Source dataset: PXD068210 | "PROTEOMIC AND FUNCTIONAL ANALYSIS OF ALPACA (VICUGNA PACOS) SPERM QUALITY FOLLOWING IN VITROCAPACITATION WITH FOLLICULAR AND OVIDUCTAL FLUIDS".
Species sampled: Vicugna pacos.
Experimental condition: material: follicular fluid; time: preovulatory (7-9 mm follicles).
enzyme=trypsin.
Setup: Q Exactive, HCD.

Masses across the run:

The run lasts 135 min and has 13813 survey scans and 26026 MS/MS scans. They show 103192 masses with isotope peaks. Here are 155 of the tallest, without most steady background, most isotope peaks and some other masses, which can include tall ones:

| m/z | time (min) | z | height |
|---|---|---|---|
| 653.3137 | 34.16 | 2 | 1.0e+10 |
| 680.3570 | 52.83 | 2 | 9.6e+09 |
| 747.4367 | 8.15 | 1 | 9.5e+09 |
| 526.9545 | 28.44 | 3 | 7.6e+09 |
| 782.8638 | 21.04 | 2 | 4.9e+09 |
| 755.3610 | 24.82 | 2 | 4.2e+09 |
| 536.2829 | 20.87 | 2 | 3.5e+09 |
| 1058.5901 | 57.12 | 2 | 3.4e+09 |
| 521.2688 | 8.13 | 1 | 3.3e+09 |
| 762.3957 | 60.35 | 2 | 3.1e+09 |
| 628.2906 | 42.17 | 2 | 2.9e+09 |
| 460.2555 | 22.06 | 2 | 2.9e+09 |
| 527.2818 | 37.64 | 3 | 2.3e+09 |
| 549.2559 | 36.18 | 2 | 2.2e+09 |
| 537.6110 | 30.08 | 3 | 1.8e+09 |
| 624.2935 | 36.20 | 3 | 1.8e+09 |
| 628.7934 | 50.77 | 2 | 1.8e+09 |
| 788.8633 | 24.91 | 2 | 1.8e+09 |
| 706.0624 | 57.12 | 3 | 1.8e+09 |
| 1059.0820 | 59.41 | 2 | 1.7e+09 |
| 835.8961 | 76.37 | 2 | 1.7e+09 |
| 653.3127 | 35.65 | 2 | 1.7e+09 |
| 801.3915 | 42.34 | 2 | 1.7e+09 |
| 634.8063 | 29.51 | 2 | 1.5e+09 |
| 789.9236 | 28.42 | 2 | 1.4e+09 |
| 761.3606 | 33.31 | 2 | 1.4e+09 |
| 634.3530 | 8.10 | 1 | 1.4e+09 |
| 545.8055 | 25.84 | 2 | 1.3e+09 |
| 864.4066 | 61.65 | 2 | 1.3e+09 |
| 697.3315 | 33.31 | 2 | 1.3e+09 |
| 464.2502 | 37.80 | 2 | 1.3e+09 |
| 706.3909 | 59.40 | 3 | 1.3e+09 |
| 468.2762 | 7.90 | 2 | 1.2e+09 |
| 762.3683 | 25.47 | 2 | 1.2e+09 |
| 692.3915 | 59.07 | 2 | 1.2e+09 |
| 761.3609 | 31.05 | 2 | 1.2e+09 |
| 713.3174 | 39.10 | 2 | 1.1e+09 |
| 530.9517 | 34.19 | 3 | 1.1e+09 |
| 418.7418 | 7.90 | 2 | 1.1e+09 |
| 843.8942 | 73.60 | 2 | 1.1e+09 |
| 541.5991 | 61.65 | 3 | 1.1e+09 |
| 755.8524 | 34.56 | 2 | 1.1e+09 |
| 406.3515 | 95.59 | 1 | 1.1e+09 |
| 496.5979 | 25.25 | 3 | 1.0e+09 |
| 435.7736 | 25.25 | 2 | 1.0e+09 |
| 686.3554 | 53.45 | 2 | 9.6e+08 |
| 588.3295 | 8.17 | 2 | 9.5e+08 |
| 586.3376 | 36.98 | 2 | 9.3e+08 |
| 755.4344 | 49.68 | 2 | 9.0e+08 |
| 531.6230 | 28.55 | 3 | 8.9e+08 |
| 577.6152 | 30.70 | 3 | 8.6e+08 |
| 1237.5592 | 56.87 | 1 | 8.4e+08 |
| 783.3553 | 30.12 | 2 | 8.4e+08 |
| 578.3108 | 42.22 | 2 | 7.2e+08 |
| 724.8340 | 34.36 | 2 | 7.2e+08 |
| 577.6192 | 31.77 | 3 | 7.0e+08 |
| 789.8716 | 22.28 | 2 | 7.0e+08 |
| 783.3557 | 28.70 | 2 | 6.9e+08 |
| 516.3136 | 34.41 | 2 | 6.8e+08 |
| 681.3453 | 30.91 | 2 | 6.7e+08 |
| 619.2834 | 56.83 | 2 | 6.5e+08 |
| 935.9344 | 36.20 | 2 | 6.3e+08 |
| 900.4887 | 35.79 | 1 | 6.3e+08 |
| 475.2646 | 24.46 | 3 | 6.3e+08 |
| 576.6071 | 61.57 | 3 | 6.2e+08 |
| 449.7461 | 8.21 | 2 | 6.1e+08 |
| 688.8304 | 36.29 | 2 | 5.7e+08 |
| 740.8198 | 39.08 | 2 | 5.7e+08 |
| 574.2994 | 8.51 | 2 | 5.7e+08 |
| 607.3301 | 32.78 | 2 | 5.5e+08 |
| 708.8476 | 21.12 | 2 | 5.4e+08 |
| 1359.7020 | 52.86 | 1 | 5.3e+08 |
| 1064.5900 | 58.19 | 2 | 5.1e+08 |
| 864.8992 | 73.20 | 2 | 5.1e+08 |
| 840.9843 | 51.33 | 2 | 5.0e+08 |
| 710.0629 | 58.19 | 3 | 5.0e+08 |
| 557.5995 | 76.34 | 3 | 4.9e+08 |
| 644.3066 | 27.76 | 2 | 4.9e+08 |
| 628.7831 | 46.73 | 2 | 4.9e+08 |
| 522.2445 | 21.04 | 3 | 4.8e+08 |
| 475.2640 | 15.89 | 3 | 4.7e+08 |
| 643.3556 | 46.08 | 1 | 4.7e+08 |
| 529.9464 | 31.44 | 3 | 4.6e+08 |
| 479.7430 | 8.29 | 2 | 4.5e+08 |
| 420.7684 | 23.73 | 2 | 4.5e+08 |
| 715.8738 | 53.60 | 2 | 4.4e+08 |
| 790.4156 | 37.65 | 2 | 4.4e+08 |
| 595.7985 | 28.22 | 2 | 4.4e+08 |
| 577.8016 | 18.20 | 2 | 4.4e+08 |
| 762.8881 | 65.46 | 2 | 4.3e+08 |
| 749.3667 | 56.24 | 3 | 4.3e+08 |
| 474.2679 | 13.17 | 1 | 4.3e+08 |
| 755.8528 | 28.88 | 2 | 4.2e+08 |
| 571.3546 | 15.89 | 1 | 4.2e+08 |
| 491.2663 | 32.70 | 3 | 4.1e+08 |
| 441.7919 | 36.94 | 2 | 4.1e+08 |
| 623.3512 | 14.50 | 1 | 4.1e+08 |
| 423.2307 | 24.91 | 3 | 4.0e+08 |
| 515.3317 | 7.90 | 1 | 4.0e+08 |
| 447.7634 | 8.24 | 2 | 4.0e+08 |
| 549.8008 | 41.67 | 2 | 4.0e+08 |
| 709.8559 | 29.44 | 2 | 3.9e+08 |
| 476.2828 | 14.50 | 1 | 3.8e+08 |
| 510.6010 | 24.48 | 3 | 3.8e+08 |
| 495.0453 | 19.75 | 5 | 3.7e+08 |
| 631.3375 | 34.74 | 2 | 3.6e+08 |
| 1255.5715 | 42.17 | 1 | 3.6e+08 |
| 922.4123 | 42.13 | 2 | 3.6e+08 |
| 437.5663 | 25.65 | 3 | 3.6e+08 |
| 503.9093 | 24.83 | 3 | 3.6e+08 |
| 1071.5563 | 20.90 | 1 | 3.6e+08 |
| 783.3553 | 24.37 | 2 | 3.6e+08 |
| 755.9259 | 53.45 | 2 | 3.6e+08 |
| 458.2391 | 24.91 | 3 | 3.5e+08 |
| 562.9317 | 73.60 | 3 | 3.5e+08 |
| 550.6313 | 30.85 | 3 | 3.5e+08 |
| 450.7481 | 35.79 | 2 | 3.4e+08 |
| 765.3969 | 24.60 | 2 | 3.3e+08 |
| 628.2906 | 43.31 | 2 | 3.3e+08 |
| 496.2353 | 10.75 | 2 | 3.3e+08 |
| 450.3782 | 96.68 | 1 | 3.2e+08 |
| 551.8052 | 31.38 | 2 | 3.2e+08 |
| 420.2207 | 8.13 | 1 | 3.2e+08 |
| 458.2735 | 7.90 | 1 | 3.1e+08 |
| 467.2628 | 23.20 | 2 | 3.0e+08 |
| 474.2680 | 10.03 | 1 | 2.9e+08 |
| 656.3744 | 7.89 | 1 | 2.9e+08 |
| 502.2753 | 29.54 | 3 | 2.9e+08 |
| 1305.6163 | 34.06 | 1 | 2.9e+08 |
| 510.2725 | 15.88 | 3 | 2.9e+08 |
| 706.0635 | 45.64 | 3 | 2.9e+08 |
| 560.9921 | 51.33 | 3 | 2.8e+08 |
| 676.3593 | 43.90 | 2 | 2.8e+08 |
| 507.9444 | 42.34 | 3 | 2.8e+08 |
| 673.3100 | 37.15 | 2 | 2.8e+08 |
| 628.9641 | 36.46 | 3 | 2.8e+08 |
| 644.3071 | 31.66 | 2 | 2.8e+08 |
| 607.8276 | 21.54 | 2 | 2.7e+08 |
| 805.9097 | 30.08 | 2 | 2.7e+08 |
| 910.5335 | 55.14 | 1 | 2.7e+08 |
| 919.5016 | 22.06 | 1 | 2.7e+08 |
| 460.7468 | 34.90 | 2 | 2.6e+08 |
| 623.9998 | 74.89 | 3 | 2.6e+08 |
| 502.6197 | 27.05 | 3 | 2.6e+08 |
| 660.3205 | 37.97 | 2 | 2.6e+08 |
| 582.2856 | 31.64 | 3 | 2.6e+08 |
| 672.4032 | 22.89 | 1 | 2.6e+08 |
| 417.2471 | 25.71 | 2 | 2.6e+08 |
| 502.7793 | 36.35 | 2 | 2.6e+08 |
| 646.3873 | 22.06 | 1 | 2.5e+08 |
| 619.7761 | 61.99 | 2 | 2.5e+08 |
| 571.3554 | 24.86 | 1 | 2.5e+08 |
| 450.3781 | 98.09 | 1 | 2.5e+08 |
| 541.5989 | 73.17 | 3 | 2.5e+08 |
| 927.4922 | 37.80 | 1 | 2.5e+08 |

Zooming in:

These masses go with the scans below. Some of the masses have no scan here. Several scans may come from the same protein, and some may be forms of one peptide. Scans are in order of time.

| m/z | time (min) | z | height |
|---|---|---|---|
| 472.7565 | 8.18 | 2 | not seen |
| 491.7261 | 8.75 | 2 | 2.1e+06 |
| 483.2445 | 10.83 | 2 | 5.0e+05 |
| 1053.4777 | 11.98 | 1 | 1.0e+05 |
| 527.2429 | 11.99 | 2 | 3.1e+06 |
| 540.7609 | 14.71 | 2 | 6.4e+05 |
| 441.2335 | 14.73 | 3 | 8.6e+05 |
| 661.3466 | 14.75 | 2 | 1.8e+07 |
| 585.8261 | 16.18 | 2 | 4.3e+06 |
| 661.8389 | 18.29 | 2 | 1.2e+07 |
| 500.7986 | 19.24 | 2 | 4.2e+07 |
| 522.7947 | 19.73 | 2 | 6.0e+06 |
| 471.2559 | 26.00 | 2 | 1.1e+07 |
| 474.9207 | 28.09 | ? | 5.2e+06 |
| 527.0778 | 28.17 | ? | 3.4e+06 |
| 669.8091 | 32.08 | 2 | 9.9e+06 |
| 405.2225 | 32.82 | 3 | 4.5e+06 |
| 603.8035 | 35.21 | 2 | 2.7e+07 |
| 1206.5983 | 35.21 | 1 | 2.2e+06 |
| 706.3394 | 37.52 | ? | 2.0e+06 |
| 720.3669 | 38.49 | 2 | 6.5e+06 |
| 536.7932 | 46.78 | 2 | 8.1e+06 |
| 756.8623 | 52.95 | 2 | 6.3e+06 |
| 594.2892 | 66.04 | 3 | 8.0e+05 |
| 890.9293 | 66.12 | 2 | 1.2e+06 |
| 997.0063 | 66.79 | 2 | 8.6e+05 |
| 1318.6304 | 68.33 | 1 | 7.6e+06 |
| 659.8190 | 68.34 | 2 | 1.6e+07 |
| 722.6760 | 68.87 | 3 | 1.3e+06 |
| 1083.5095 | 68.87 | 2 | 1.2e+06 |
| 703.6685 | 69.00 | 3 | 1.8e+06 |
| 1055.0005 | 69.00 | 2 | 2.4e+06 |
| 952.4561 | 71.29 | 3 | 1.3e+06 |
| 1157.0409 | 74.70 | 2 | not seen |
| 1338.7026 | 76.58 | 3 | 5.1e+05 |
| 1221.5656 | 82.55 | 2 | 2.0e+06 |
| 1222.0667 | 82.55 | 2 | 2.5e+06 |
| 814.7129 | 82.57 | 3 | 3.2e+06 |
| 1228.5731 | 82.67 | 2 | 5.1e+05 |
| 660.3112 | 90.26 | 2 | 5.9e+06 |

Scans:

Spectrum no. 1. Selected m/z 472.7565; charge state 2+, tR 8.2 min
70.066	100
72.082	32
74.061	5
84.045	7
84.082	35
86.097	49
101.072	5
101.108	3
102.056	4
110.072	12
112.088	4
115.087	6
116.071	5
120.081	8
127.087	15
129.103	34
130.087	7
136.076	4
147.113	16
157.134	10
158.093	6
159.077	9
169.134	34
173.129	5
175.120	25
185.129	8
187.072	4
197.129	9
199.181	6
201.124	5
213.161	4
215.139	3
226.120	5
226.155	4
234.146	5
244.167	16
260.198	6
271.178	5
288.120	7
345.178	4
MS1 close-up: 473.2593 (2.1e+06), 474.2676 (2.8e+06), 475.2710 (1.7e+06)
Annotated peaks:
immonium P	70.066
immonium V	72.082
immonium T	74.061
immonium E-H2O	84.045
immonium K-NH3	84.082
immonium Q	101.072
immonium K	101.108
immonium E	102.056
y1-H2O	129.103
y1-NH3	130.087
y1	147.113
a2	169.134
b2	197.129
y2	234.146
int. TGE	288.120
y3-NH3	345.178
Sequence: PVTGEVQSK (35%)

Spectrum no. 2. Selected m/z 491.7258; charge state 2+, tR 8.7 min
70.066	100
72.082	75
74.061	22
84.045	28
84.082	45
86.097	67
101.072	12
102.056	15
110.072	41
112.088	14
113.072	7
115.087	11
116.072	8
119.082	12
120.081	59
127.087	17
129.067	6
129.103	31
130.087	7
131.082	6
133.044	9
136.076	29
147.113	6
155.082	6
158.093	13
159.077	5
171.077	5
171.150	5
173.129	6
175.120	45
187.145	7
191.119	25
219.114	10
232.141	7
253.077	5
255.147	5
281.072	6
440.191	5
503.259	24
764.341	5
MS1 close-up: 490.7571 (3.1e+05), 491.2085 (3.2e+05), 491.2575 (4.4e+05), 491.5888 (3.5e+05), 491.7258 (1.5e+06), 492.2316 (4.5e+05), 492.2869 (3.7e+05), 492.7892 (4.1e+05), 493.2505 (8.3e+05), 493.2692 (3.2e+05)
Annotated peaks: no ion series assigned
Sequence: no confident match

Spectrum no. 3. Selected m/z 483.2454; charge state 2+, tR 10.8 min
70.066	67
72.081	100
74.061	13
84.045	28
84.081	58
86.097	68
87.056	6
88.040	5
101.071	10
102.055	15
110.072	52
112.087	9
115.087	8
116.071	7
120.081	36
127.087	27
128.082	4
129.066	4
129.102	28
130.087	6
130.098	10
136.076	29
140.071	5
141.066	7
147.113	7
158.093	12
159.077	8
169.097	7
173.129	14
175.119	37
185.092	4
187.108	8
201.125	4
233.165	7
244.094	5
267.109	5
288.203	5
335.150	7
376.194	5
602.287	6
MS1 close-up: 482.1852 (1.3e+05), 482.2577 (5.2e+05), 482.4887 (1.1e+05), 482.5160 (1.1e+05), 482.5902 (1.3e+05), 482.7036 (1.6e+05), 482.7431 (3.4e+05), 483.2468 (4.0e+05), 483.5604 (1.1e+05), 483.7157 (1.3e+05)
Annotated peaks: no ion series assigned
Sequence: unknown

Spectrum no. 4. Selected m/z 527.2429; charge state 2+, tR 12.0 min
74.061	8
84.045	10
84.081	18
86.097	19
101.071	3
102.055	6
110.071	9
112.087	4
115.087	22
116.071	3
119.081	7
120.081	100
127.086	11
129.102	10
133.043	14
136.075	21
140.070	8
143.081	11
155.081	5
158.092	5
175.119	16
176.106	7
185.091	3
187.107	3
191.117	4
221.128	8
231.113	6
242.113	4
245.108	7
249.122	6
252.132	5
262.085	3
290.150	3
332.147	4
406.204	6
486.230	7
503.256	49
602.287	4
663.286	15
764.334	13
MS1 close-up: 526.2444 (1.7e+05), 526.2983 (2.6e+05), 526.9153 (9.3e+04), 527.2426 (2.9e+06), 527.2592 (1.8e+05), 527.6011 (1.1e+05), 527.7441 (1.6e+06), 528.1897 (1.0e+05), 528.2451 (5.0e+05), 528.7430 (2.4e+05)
Annotated peaks:
immonium T	74.061
immonium R-NH3	112.087
a2	115.087
immonium F	120.081
int. PG-CO	127.086
immonium C(cam)	133.043
b2	143.081
int. PG	155.081
y1-NH3	158.092
y1	175.119
int. FT-CO	221.128
int. FT-H2O	231.113
int. PGS	242.113
int. FT	249.122
y5++	252.132
int. TC[Carbamidomethyl]	262.085
b3	290.150
y6++	332.147
y4	406.204
y5-NH3	486.230
y5	503.256
y6	663.286
y7	764.334
Sequence: AAFTC[Carbamidomethyl]PGSSR (99%)

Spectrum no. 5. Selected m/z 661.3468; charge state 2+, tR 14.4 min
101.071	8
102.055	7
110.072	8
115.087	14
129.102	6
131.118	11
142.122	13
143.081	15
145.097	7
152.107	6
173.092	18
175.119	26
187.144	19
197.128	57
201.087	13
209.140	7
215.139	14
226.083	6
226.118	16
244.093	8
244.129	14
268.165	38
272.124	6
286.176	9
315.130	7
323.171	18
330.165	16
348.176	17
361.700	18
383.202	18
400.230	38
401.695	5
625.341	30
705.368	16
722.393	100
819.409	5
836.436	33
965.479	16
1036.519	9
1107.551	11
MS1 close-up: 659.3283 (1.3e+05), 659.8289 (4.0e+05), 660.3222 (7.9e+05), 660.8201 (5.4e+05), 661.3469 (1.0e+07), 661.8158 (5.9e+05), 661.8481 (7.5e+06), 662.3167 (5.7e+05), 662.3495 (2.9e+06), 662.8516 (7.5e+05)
Annotated peaks:
immonium Q	101.071
immonium E	102.055
int. AA-CO	115.087
int. AA	143.081
int. TA-CO	145.097
int. TA	173.092
y1	175.119
a2	187.144
b2-H2O	197.128
int. AE	201.087
b2	215.139
int. EN-H2O	226.083
int. PQ	226.118
int. EN	244.093
int. TAA	244.129
b3-H2O	268.165
int. AAE	272.124
b3	286.176
int. AEN	315.130
int. PPQ	323.171
y6++	361.700
y3-NH3	383.202
y3	400.230
y5	625.341
y6-NH3	705.368
y6	722.393
y7-NH3	819.409
y7	836.436
y8	965.479
y9	1036.519
y10	1107.551
Sequence: LTAAENPPQPQR (99%)

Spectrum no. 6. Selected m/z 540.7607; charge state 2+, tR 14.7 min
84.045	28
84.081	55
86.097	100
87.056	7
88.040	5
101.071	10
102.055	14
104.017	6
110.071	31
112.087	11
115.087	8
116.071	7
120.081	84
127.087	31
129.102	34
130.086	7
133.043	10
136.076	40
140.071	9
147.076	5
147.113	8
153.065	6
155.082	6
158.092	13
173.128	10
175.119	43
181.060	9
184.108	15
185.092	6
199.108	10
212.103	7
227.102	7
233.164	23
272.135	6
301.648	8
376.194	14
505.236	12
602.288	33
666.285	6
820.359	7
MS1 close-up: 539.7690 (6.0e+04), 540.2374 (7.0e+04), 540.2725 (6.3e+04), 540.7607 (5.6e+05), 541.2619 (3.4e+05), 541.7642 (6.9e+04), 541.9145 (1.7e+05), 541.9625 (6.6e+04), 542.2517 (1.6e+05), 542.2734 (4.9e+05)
Annotated peaks:
immonium K-NH3	84.081
immonium L/I	86.097
immonium N	87.056
immonium F	120.081
y1-H2O	129.102
y1-NH3	130.086
immonium C(cam)	133.043
y1	147.113
a2	233.164
y6	666.285
y8	820.359
Sequence: FLGPNSC[Carbamidomethyl]SAK (65%)

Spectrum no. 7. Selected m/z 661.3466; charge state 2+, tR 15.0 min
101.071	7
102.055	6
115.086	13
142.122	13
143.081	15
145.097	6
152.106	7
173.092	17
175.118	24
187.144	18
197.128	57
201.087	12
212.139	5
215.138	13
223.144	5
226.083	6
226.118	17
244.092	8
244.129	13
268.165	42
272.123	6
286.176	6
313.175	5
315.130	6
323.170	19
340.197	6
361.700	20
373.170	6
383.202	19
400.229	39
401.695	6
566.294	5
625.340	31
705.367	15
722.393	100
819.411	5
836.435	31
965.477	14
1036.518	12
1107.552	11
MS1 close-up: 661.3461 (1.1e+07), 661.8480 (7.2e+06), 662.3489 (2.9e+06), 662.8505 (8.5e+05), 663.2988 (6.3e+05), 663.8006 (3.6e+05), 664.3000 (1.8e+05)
The same precursor as scan 5. Shared peaks include that scan's y3, y5, y6, y6++, y7, y8, y9 and y10.
Annotated peaks:
immonium Q	101.071
immonium E	102.055
int. AA-CO	115.086
int. AA	143.081
int. TA-CO	145.097
int. TA	173.092
y1	175.118
a2	187.144
b2-H2O	197.128
int. AE	201.087
b2	215.138
int. EN-H2O	226.083
int. PQ	226.118
int. EN	244.092
int. TAA	244.129
b3-H2O	268.165
int. AAE	272.123
b3	286.176
int. AEN	315.130
int. PPQ	323.170
y6++	361.700
int. TAAE	373.170
y3-NH3	383.202
y3	400.229
y5	625.340
y6-NH3	705.367
y6	722.393
y7-NH3	819.411
y7	836.435
y8	965.477
y9	1036.518
y10	1107.552
Sequence: LTAAENPPQPQR (99%)

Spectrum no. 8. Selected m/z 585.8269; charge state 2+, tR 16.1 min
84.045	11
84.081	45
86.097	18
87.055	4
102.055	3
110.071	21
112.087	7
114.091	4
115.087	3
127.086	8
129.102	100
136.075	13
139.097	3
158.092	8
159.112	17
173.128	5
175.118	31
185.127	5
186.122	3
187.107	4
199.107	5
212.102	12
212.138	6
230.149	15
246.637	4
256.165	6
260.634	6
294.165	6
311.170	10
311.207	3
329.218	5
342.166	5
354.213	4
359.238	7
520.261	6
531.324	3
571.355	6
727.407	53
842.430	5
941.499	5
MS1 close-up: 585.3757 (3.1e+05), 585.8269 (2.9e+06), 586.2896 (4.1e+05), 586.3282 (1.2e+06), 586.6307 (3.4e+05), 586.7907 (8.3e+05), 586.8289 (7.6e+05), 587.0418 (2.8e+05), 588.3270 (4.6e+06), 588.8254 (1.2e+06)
Annotated peaks:
immonium E-H2O	84.045
immonium K-NH3	84.081
immonium L/I	86.097
immonium N	87.055
immonium E	102.055
immonium R-NH3	112.087
y1-NH3	158.092
y1	175.118
b2-H2O	212.138
b2	230.149
int. PNV	311.170
b3-H2O	311.207
b3	329.218
y6	727.407
y7	842.430
y8	941.499
Sequence: TKVDPNVIER (90%)

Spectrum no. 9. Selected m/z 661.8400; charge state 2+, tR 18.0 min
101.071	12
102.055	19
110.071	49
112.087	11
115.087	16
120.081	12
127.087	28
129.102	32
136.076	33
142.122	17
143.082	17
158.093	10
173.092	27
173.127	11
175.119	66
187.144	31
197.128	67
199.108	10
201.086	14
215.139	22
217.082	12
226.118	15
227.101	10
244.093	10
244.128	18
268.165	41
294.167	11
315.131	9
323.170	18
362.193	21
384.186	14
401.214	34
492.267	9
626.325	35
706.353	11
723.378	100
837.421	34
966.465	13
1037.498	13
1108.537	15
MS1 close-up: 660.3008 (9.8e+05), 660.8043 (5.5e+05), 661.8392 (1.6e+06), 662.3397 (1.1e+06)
Compared with scan 5, the neutral mass is about 0.99 Da heavier. Shared peaks include that scan's b2 and y1. Moved by the same mass, divided by the ion's charge: that scan's y3 to 401.214, y5 to 626.325, y6 to 723.378, y6++ to 362.193, y7 to 837.421.
Annotated peaks:
immonium Q	101.071
immonium E	102.055
immonium R-NH3	112.087
int. AA-CO	115.087
int. AA	143.082
y1-NH3	158.093
int. TA	173.092
y1	175.119
a2	187.144
b2-H2O	197.128
int. PQ[Deamidated]-CO	199.108
int. AE	201.086
b2	215.139
int. PQ	226.118
int. PQ[Deamidated]	227.101
int. EN	244.093
int. TAA	244.128
b3-H2O	268.165
int. AEN	315.131
int. PPQ	323.170
y6++	362.193
y3-NH3	384.186
y3	401.214
y5	626.325
y6-NH3	706.353
y6	723.378
y7	837.421
y8	966.465
y9	1037.498
y10	1108.537
Sequence: LTAAENPPQPQ[Deamidated]R (95%)

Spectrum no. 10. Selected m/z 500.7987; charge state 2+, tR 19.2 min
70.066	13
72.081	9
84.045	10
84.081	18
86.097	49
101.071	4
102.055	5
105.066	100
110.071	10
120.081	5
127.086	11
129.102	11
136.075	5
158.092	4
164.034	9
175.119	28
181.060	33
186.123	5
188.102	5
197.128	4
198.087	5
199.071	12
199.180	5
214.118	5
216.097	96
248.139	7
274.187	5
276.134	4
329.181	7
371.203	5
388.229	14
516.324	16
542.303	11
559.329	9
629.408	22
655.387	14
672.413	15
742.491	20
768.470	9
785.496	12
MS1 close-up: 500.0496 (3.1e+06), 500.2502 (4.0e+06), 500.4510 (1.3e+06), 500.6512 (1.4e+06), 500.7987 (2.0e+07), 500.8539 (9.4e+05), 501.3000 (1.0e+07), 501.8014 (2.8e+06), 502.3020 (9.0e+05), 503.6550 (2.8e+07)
Annotated peaks: no ion series assigned
Sequence: unassigned

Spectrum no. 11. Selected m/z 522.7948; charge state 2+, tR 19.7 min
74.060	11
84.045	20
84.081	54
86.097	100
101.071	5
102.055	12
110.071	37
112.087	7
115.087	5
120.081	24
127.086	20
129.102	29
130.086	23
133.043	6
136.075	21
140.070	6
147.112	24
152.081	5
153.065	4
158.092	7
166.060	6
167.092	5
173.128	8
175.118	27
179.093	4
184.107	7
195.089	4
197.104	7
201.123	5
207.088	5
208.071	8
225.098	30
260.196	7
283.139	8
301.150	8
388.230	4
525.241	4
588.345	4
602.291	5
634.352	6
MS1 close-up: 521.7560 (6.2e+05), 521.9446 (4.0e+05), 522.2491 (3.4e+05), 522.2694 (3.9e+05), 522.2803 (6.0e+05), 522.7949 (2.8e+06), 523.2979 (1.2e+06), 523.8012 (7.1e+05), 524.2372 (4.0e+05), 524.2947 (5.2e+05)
Annotated peaks:
immonium K-NH3	84.081
immonium L/I	86.097
immonium H	110.071
immonium F	120.081
y1-H2O	129.102
y1-NH3	130.086
y1	147.112
a2	197.104
b2-H2O	207.088
b2	225.098
y2	260.196
int. NSV-H2O	283.139
int. NSV	301.150
b5	525.241
Sequence: SHNSVFLIK (98%)

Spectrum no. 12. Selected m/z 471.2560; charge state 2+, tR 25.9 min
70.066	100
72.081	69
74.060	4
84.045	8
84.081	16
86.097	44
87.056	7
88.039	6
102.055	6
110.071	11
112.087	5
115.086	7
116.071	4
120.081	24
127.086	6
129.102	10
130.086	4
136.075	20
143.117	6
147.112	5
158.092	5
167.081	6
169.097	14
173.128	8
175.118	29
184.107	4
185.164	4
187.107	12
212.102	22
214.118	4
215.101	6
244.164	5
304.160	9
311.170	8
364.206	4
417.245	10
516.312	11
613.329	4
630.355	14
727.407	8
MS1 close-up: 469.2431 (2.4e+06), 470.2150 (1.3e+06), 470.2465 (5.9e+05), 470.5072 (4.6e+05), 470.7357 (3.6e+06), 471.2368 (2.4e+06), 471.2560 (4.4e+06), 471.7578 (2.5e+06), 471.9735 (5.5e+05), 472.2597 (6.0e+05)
Annotated peaks:
immonium P	70.066
immonium V	72.081
immonium E-H2O	84.045
immonium L/I	86.097
immonium N	87.056
immonium D	88.039
immonium E	102.055
immonium R-NH3	112.087
y1-NH3	158.092
y1	175.118
int. PN-CO	184.107
a2	187.107
int. PN	212.102
int. NV	214.118
b2	215.101
y2	304.160
int. PNV	311.170
y6++	364.206
y3	417.245
y4	516.312
y5-NH3	613.329
y5	630.355
y6	727.407
Sequence: VDPNVIER (99%)

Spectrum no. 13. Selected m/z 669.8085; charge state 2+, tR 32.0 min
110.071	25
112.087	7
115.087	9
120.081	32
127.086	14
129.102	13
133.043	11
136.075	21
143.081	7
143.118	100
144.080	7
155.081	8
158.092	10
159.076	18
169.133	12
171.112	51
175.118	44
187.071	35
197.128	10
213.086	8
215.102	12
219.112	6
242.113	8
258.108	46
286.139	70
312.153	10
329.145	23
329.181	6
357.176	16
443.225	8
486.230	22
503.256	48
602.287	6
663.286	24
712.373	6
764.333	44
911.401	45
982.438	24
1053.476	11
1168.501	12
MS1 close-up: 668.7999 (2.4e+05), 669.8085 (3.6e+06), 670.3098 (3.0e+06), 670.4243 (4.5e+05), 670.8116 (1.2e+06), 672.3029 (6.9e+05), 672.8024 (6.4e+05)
Against scan 4, this peptide measures about 285.13 Da heavier. Recurring here: scan 4's y1, y5, y6 and y7.
Annotated peaks:
immonium R-NH3	112.087
int. AA-CO	115.087
immonium F	120.081
int. PG-CO	127.086
immonium C(cam)	133.043
int. AA	143.081
a2	143.118
int. PG	155.081
y1-NH3	158.092
int. DA-CO	159.076
b2	171.112
y1	175.118
int. DA	187.071
int. VD	215.102
int. AF	219.112
int. PGS	242.113
int. DAA	258.108
b3	286.139
int. PGSS	329.145
a4	329.181
b4	357.176
y5-NH3	486.230
y5	503.256
y6	663.286
y7	764.333
y8	911.401
y9	982.438
y10	1053.476
y11	1168.501
Sequence: AVDAAFTC[Carbamidomethyl]PGSSR (99%)

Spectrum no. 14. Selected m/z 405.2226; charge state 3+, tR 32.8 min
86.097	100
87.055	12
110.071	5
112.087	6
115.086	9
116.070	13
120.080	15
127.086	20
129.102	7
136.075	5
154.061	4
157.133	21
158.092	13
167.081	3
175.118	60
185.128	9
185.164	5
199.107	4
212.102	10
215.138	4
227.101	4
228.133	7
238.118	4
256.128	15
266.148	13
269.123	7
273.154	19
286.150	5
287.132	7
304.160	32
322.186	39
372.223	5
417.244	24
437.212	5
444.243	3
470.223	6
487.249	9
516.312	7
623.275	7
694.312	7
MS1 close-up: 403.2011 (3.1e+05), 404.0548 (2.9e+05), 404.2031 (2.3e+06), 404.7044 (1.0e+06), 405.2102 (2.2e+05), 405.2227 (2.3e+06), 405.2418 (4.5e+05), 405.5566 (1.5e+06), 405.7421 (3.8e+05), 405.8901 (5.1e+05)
Against scan 8, this peptide measures about 43.01 Da heavier. Shared peaks include scan 8's y1. Moved by the same mass: scan 8's b2 to 273.154, b3 to 372.223.
Annotated peaks:
immonium L/I	86.097
immonium N	87.055
immonium R-NH3	112.087
y1-NH3	158.092
y1	175.118
int. PN	212.102
b2-NH3	256.128
b2	273.154
y2-H2O	286.150
y2-NH3	287.132
y2	304.160
b3	372.223
y3	417.244
b4-NH3	470.223
b4	487.249
y4	516.312
Sequence: TK[Carbamyl]VDPNVIER (80%) or [Carbamyl]-TKVDPNVIER (10%)

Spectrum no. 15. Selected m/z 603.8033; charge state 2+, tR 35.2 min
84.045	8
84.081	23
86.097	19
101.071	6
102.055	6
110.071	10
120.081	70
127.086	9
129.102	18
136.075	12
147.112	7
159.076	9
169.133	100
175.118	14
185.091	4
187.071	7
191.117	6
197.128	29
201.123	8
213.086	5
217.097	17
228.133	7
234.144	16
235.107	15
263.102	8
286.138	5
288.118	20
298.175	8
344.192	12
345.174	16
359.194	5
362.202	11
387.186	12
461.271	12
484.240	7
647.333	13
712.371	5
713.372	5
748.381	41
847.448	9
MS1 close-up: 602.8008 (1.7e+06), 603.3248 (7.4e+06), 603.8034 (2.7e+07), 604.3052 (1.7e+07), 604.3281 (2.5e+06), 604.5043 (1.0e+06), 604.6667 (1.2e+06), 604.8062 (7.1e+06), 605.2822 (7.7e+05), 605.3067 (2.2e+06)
Annotated peaks:
immonium E-H2O	84.045
immonium K-NH3	84.081
immonium Q	101.071
immonium E	102.055
immonium F	120.081
y1-H2O	129.102
y1	147.112
y2	234.144
a2	235.107
b2	263.102
int. GEV	286.138
int. TGE	288.118
int. PVT	298.175
y3-H2O	344.192
y3-NH3	345.174
y3	362.202
int. VTGE	387.186
y4	461.271
int. PVTGE	484.240
y6	647.333
y7	748.381
y8	847.448
Sequence: FDPVTGEVQSK (99%)

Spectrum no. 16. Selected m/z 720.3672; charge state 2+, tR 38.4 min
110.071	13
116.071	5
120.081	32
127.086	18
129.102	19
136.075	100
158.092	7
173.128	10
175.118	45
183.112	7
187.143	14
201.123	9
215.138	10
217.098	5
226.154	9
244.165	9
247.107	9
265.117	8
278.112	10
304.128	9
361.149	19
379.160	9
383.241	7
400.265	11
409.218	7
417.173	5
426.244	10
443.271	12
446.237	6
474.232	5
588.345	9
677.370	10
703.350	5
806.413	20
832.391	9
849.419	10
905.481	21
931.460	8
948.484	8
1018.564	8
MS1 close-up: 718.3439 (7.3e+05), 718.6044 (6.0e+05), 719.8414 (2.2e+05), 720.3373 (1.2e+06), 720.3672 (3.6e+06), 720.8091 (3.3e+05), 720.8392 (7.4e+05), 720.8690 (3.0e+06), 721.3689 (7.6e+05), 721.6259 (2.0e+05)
Annotated peaks:
immonium Y	136.075
y1-NH3	158.092
y1	175.118
int. TL-CO	187.143
int. TL	215.138
int. YT-H2O	247.107
int. YT	265.117
b3	278.112
b4-H2O	361.149
b4	379.160
y3-NH3	426.244
y3	443.271
b5-H2O	474.232
y5-NH3	703.350
y6-NH3	832.391
y6	849.419
y7-NH3	931.460
y7	948.484
Sequence: GGYTLVENYPK[Carbamyl]R (65%)

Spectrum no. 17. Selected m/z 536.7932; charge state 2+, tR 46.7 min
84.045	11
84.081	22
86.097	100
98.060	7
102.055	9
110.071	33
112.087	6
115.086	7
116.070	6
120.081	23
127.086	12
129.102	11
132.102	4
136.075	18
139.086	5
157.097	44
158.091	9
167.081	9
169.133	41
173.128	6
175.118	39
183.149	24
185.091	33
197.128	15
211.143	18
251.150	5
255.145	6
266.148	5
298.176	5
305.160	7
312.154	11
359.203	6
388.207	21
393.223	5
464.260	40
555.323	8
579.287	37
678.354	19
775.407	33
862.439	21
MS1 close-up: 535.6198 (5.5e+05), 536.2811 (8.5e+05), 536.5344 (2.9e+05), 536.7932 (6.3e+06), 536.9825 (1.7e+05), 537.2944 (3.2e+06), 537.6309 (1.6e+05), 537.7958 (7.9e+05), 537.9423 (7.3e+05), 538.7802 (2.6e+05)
Annotated peaks:
immonium L/I	86.097
immonium R-NH3	112.087
immonium F	120.081
int. PS-CO	157.097
y1-NH3	158.091
int. PS-H2O	167.081
int. PV-CO	169.133
y1	175.118
a2	183.149
int. PS	185.091
int. PV	197.128
b2	211.143
b3	298.176
y2-NH3	305.160
int. PVD	312.154
y7++	388.207
y3	393.223
y4	464.260
y5	579.287
y6	678.354
y7	775.407
y8	862.439
Sequence: LPSPVDAAFR (99%)

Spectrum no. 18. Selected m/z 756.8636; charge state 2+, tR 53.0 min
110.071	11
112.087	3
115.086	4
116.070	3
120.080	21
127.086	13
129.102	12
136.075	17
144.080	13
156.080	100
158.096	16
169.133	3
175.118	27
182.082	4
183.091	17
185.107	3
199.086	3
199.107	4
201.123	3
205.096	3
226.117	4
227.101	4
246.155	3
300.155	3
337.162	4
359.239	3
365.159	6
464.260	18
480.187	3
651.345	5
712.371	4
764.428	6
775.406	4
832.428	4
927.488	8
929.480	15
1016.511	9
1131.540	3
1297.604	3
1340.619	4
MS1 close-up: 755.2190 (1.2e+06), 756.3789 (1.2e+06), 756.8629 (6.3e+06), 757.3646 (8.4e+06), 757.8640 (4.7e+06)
Annotated peaks: no ion series assigned
Sequence: no peptide assigned

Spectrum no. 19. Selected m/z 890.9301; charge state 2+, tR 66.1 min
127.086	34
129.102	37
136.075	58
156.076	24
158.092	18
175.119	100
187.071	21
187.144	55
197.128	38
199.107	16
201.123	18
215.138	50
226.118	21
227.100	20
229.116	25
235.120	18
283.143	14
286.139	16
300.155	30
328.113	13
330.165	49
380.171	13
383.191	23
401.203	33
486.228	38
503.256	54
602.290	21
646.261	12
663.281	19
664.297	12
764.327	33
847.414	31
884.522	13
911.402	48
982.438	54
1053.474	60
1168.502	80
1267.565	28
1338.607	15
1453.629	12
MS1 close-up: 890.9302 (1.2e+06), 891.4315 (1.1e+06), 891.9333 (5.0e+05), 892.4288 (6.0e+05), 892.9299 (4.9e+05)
Against scan 13, this peptide measures about 442.24 Da heavier. The peaks in common include scan 13's y1, y5, y6, y7, y8, y9, y10 and y11.
Annotated peaks:
y1-NH3	158.092
y1	175.119
int. DA	187.071
a2	187.144
b2-H2O	197.128
int. LD-CO	201.123
b2	215.138
int. LD	229.116
int. DAV	286.139
int. LDA	300.155
int. TLD	330.165
int. TLDA	401.203
y5-NH3	486.228
y5	503.256
y6-NH3	646.261
y6	663.281
y7	764.327
y8	911.402
y9	982.438
y10	1053.474
y11	1168.502
y12	1267.565
y13	1338.607
y14	1453.629
Sequence: ITLDAVDAAFTC[Carbamidomethyl]PGSSR (99%)

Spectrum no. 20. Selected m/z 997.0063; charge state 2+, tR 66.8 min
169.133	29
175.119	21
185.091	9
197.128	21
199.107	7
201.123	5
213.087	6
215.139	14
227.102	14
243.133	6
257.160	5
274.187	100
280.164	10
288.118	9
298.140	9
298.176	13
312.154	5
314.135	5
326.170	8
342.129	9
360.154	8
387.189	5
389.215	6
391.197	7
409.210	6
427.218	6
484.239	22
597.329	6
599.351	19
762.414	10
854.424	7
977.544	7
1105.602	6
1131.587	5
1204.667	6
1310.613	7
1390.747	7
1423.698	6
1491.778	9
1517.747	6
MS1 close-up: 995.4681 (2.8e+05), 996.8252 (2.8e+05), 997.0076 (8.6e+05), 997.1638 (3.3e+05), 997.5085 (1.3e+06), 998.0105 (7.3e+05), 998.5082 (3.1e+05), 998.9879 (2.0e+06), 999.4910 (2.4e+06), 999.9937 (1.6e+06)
Annotated peaks: no ion series assigned
Sequence: unknown

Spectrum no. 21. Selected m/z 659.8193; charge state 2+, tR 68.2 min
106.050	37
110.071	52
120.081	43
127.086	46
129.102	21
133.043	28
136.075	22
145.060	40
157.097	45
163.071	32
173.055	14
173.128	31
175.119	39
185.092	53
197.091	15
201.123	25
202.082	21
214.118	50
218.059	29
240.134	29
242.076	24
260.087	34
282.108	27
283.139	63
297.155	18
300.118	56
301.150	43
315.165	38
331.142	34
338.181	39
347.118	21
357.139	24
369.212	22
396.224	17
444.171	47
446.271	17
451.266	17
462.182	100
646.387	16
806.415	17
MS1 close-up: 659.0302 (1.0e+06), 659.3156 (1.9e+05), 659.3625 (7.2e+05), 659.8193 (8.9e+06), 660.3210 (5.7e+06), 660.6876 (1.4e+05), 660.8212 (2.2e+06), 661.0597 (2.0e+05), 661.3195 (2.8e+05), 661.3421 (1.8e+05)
Annotated peaks:
y1	106.050
immonium C(cam)	133.043
y2-H2O	145.060
y2	163.071
b2-NH3	197.091
b2	214.118
y3-H2O	260.087
int. PSN[Deamidated]-H2O	282.108
b3-H2O	283.139
int. NSL-H2O	297.155
int. PSN[Deamidated]	300.118
b3	301.150
int. NSL	315.165
int. LGC[Carbamidomethyl]	331.142
y4-H2O	347.118
int. PSN[Deamidated]G	357.139
b4-H2O	396.224
y5-H2O	444.171
y5	462.182
Sequence: VNSLLGC[Carbamidomethyl]LPSN[Deamidated]GS (85%)

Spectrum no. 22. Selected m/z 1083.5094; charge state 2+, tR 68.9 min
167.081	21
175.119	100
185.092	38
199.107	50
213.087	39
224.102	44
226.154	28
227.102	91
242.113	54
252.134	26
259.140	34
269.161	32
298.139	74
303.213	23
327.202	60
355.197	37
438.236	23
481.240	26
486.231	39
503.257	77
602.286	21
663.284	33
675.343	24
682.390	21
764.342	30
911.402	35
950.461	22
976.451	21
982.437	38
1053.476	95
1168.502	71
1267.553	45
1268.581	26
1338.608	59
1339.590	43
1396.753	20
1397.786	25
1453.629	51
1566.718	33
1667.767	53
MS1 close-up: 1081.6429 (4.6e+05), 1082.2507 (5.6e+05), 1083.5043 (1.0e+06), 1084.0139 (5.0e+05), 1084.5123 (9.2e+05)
Relative to scan 19, the neutral mass is about 385.16 Da heavier. Shared peaks include that scan's y5, y6, y8, y9, y10, y11, y13 and y14.
Annotated peaks:
int. SP-H2O	167.081
y1	175.119
int. SP	185.092
b3-H2O	224.102
b3	242.113
int. PSGI	355.197
b6-H2O	481.240
y5-NH3	486.231
y5	503.257
y6	663.284
y8	911.402
y9	982.437
y10	1053.476
y11	1168.502
y13	1338.608
y14	1453.629
y15	1566.718
y16	1667.767
Sequence: GSPSGITLDAVDAAFTC[Carbamidomethyl]PGSSR (99%)

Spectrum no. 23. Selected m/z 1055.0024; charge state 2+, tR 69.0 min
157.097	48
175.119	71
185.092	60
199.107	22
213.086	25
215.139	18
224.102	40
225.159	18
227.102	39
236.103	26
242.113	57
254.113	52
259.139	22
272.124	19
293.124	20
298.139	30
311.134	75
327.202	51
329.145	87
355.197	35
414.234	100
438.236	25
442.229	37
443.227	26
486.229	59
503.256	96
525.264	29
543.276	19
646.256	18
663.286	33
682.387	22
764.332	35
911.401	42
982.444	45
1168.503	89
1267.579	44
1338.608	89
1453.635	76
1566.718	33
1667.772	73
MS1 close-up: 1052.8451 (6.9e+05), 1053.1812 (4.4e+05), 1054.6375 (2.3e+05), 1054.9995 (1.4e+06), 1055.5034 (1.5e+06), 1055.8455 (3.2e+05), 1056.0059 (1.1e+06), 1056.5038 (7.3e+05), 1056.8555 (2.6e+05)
Relative to scan 22, this peptide measures about 57.01 Da lighter. The peaks in common include that scan's y6, y8, y9, y11, y13, y14, y15 and y16.
Annotated peaks:
a2	157.097
y1	175.119
b2	185.092
int. IT	215.139
int. PSG-H2O	224.102
int. PSG	242.113
b3-H2O	254.113
b3	272.124
b4-H2O	311.134
b4	329.145
int. PSGI	355.197
a5	414.234
b5	442.229
y5-NH3	486.229
y5	503.256
b6-H2O	525.264
b6	543.276
y6-NH3	646.256
y6	663.286
y7	764.332
y8	911.401
y9	982.444
y11	1168.503
y12	1267.579
y13	1338.608
y14	1453.635
y15	1566.718
y16	1667.772
Sequence: SPSGITLDAVDAAFTC[Carbamidomethyl]PGSSR (99%)

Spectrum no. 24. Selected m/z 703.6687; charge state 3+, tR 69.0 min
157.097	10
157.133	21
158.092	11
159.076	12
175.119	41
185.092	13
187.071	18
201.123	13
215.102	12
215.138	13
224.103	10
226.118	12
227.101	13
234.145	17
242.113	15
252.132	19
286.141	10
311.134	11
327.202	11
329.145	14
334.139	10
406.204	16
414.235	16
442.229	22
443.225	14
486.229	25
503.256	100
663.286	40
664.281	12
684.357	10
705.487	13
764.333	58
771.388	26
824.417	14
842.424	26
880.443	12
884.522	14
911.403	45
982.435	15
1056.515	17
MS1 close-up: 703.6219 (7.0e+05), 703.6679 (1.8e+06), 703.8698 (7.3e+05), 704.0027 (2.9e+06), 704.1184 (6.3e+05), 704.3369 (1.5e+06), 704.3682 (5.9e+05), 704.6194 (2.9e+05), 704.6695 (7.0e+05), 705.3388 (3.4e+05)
Same neutral mass as scan 23, in a different charge state and at about the same time. Recurring here: scan 23's b4, b5, y1, y5, y6, y7, y8 and y9.
Annotated peaks:
a2	157.097
y1-NH3	158.092
int. DA-CO	159.076
y1	175.119
b2	185.092
int. DA	187.071
int. VD	215.102
int. IT	215.138
int. PSG-H2O	224.103
int. PSG	242.113
y5++	252.132
int. DAV	286.141
b4-H2O	311.134
b4	329.145
y4	406.204
a5	414.235
b5	442.229
y5-NH3	486.229
y5	503.256
y6	663.286
y7	764.333
b8	771.388
b9-H2O	824.417
b9	842.424
y8	911.403
y9	982.435
b11	1056.515
Sequence: SPSGITLDAVDAAFTC[Carbamidomethyl]PGSSR (99%)

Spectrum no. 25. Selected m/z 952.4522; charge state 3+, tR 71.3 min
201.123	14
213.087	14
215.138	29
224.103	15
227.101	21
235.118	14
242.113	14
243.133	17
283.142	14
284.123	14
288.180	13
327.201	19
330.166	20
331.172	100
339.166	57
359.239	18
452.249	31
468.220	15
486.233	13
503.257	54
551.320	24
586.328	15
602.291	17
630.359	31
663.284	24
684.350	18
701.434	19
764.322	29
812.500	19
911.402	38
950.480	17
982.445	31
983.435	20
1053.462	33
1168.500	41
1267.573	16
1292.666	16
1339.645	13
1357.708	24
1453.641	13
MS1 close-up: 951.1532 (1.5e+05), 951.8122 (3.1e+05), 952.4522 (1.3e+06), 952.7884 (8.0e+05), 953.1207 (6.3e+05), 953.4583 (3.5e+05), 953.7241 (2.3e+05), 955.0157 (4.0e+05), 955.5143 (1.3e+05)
Annotated peaks:
a2	215.138
int. GSP-H2O	224.103
int. GSP	242.113
b2	243.133
int. TLD	330.166
y3-H2O	331.172
y5-NH3	486.233
y5	503.257
y6	663.284
y7	764.322
y8	911.402
y9	982.445
y10	1053.462
y11	1168.500
y12	1267.573
y14	1453.641
Sequence: LEK[Carbamyl]EFGSPSGITLDAVDAAFTC[Carbamidomethyl]PGSSR (40%)

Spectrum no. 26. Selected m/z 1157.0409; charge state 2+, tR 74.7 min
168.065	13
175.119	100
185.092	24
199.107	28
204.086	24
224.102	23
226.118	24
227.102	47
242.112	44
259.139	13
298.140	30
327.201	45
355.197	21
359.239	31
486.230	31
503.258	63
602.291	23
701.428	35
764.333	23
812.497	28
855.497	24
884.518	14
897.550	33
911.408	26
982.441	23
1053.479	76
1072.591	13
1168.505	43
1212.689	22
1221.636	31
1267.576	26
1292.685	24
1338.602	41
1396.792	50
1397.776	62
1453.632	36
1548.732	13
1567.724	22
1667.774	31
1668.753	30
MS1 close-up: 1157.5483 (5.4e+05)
Against scan 22, the neutral mass is about 147.06 Da heavier. The peaks in common include scan 22's y5, y8, y9, y10, y11, y13, y14 and y16.
Annotated peaks:
y1	175.119
int. SP	185.092
int. GSP-H2O	224.102
int. GSP	242.112
int. PSGI	355.197
y5-NH3	486.230
y5	503.258
y7	764.333
y8	911.408
y9	982.441
y10	1053.479
y11	1168.505
y12	1267.576
y13	1338.602
y14	1453.632
y16	1667.774
Sequence: FGSPSGITLDAVDAAFTC[Carbamidomethyl]PGSSR (99%)

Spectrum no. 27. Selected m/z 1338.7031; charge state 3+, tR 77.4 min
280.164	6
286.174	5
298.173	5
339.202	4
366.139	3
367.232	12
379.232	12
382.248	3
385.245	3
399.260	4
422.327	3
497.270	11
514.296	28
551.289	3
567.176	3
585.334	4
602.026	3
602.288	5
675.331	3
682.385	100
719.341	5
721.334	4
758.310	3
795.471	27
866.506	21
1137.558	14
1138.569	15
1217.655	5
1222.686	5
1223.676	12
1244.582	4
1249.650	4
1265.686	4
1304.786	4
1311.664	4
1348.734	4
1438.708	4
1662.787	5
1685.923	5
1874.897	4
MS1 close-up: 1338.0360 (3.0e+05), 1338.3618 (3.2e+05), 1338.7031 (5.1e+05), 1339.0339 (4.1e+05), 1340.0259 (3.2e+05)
Annotated peaks: no ion series assigned
Sequence: no peptide assigned

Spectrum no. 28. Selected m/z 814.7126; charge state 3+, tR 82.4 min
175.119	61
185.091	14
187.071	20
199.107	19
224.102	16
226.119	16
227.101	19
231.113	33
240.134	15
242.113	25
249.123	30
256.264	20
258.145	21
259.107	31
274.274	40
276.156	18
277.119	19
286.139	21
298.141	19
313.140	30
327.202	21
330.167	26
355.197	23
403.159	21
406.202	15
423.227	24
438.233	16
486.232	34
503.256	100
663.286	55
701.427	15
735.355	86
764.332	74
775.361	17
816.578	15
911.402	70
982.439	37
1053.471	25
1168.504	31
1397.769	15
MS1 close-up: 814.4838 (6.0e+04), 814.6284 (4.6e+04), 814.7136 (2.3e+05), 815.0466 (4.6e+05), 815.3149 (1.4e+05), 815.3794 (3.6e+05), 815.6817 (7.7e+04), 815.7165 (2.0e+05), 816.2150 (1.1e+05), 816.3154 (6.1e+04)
Against scan 26, this peptide measures about 129.05 Da heavier. The peaks in common include scan 26's y1, y5, y7, y8, y9, y10 and y11.
Annotated peaks:
y1	175.119
int. SP	185.091
int. DA	187.071
int. GSP-H2O	224.102
int. SGI-H2O	240.134
int. GSP	242.113
a2	249.123
int. SGI	258.145
b2-H2O	259.107
b2	277.119
int. DAV	286.139
int. TLD	330.167
int. PSGI	355.197
b4-H2O	403.159
y4	406.202
y5-NH3	486.232
y5	503.256
y6	663.286
y7	764.332
b8	775.361
y8	911.402
y9	982.439
y10	1053.471
y11	1168.504
Sequence: EFGSPSGITLDAVDAAFTC[Carbamidomethyl]PGSSR (90%)

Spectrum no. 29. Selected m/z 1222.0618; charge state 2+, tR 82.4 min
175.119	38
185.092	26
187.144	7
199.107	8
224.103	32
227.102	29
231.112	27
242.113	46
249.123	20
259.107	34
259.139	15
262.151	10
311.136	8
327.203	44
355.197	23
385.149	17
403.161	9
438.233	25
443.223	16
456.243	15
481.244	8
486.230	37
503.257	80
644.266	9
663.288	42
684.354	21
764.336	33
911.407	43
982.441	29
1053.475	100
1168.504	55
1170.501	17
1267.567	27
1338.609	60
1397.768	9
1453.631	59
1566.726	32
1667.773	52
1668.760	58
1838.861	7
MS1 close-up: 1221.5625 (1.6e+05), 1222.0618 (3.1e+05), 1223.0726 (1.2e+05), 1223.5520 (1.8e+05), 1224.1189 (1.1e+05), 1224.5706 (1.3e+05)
Annotated peaks:
y1	175.119
int. SP	185.092
int. GSP-H2O	224.103
int. GSP	242.113
a2	249.123
b2-H2O	259.107
y2	262.151
int. PSGI	355.197
b4-H2O	403.161
int. PSGIT	456.243
y5-NH3	486.230
y5	503.257
b7-H2O	644.266
y6	663.288
y7	764.336
y8	911.407
y9	982.441
y10	1053.475
y11	1168.504
y12	1267.567
y13	1338.609
y14	1453.631
y15	1566.726
y16	1667.773
Sequence: EFGSPSGITLDAVDAAFTC[Carbamidomethyl]PGSSR via the M+1 peak (99%)

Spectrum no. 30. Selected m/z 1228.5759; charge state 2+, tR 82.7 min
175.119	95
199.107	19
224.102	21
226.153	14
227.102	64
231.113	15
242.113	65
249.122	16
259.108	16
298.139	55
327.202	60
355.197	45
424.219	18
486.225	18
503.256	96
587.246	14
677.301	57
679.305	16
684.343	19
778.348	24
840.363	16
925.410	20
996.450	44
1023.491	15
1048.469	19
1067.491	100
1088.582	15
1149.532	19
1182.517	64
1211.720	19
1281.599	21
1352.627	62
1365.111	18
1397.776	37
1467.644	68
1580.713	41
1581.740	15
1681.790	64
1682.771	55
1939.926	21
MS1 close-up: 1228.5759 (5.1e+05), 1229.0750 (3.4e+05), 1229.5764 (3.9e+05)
Against scan 28, this peptide measures about 14.02 Da heavier. The peaks in common include scan 28's y1 and y5. Moved by the same mass: that scan's y6 to 677.301, y7 to 778.348, y8 to 925.410, y9 to 996.450, y10 to 1067.491.
Annotated peaks:
y1	175.119
int. GSP-H2O	224.102
int. GSP	242.113
a2	249.122
b2-H2O	259.108
int. PSGI	355.197
y5-NH3	486.225
y5	503.256
b6-H2O	587.246
y6	677.301
y7	778.348
y8	925.410
y9	996.450
y10	1067.491
y11	1182.517
y12	1281.599
y13	1352.627
y14	1467.644
y15	1580.713
y16	1681.790
Sequence: EFGSPSGITLDAVDAAFTC[Propionamide]PGSSR (90%)

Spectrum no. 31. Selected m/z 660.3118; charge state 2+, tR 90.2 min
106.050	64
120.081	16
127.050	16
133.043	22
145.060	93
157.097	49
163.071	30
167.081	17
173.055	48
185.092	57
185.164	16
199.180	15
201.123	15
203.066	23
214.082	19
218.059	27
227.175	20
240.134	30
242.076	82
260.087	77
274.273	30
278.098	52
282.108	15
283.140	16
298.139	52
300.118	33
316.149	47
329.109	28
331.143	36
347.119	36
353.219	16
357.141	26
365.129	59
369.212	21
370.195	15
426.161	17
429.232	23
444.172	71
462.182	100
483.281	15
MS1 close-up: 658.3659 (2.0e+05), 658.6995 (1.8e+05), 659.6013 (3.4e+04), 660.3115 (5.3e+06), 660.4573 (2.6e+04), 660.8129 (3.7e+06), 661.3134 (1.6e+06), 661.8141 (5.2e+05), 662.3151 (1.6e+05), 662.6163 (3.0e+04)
Against scan 21, the neutral mass is about 0.98 Da heavier. Shared peaks include scan 21's y1, y2 and y5.
Annotated peaks:
y1	106.050
immonium C(cam)	133.043
y2-H2O	145.060
int. PS-CO	157.097
y2	163.071
int. PS-H2O	167.081
int. N[Deamidated]G	173.055
int. PS	185.092
int. LL-CO	199.180
int. SL	201.123
int. N[Deamidated]S	203.066
int. GC[Carbamidomethyl]	218.059
int. LL	227.175
y3-H2O	260.087
y3	278.098
int. PSN[Deamidated]-H2O	282.108
int. N[Deamidated]SL-H2O	298.139
int. PSN[Deamidated]	300.118
int. N[Deamidated]SL	316.149
int. LGC[Carbamidomethyl]	331.143
y4-H2O	347.119
int. PSN[Deamidated]G	357.141
y4	365.129
int. N[Deamidated]SLL	429.232
y5-H2O	444.172
y5	462.182
Sequence: VN[Deamidated]SLLGC[Carbamidomethyl]LPSN[Deamidated]GS (50%)

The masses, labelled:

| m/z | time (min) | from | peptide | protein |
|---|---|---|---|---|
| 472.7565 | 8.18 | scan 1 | PVTGEVQSK (only a guess) | HPX, if the peptide is right |
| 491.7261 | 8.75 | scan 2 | unknown | - |
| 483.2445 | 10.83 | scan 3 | unknown | - |
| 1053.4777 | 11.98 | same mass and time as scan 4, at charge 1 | AAFTC[Carbamidomethyl]PGSSR | HPX |
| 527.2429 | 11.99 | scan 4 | AAFTC[Carbamidomethyl]PGSSR | HPX |
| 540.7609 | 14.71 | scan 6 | FLGPNSC[Carbamidomethyl]SAK (uncertain) | HPX, if the peptide is right |
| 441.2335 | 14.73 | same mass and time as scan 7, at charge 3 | LTAAENPPQPQR | HPX |
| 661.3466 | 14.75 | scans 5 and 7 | LTAAENPPQPQR | HPX |
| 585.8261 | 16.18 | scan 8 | TKVDPNVIER | HPX |
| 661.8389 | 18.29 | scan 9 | LTAAENPPQPQ[Deamidated]R | HPX |
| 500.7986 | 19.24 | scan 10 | unknown | - |
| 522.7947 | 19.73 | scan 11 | SHNSVFLIK | HPX |
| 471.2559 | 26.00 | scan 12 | VDPNVIER | HPX |
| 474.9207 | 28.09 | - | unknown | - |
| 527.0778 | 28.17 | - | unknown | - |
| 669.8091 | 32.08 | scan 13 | AVDAAFTC[Carbamidomethyl]PGSSR | HPX |
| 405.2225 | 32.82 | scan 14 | TK[Carbamyl]VDPNVIER (site uncertain) | HPX |
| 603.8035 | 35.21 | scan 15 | FDPVTGEVQSK | HPX |
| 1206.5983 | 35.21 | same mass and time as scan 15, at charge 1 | FDPVTGEVQSK | HPX |
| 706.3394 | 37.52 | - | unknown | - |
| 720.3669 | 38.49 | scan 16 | GGYTLVENYPK[Carbamyl]R (uncertain) | HPX, if the peptide is right |
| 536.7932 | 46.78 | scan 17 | LPSPVDAAFR | HPX |
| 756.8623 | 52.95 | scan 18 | unknown | - |
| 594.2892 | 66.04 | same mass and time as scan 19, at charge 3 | ITLDAVDAAFTC[Carbamidomethyl]PGSSR | HPX |
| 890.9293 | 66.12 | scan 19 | ITLDAVDAAFTC[Carbamidomethyl]PGSSR | HPX |
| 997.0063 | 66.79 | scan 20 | unknown | - |
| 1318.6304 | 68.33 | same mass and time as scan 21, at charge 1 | VNSLLGC[Carbamidomethyl]LPSN[Deamidated]GS | HPX |
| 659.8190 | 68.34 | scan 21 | VNSLLGC[Carbamidomethyl]LPSN[Deamidated]GS | HPX |
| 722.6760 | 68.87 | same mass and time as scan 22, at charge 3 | GSPSGITLDAVDAAFTC[Carbamidomethyl]PGSSR | HPX |
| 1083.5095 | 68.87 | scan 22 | GSPSGITLDAVDAAFTC[Carbamidomethyl]PGSSR | HPX |
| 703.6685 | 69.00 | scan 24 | SPSGITLDAVDAAFTC[Carbamidomethyl]PGSSR | HPX |
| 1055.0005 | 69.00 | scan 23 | SPSGITLDAVDAAFTC[Carbamidomethyl]PGSSR | HPX |
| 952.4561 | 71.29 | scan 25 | LEK[Carbamyl]EFGSPSGITLDAVDAAFTC[Carbamidomethyl]PGSSR (only a guess) | HPX, if the peptide is right |
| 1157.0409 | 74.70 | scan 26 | FGSPSGITLDAVDAAFTC[Carbamidomethyl]PGSSR | HPX |
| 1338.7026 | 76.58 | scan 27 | unknown | - |
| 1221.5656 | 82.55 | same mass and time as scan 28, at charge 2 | EFGSPSGITLDAVDAAFTC[Carbamidomethyl]PGSSR | HPX |
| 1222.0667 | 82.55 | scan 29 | EFGSPSGITLDAVDAAFTC[Carbamidomethyl]PGSSR via the M+1 peak | HPX |
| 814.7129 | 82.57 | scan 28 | EFGSPSGITLDAVDAAFTC[Carbamidomethyl]PGSSR | HPX |
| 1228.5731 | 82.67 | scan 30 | EFGSPSGITLDAVDAAFTC[Propionamide]PGSSR | HPX |
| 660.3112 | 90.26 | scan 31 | VN[Deamidated]SLLGC[Carbamidomethyl]LPSN[Deamidated]GS (uncertain) | HPX, if the peptide is right |

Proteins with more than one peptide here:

- Scans 4, 5, 7, 8, 9, 11, 12, 13, 14, 15, 17, 19, 21, 22, 23, 24, 26, 28, 29 and 30: 14 peptides of Hemopexin (HPX, A0A6I9I7Y0). These scans cover residues 38-47, 91-100, 102-110, 206-216, 337-360 and 431-455 of its 455 residues. Scans 1, 6, 16, 25 and 31 may belong here too.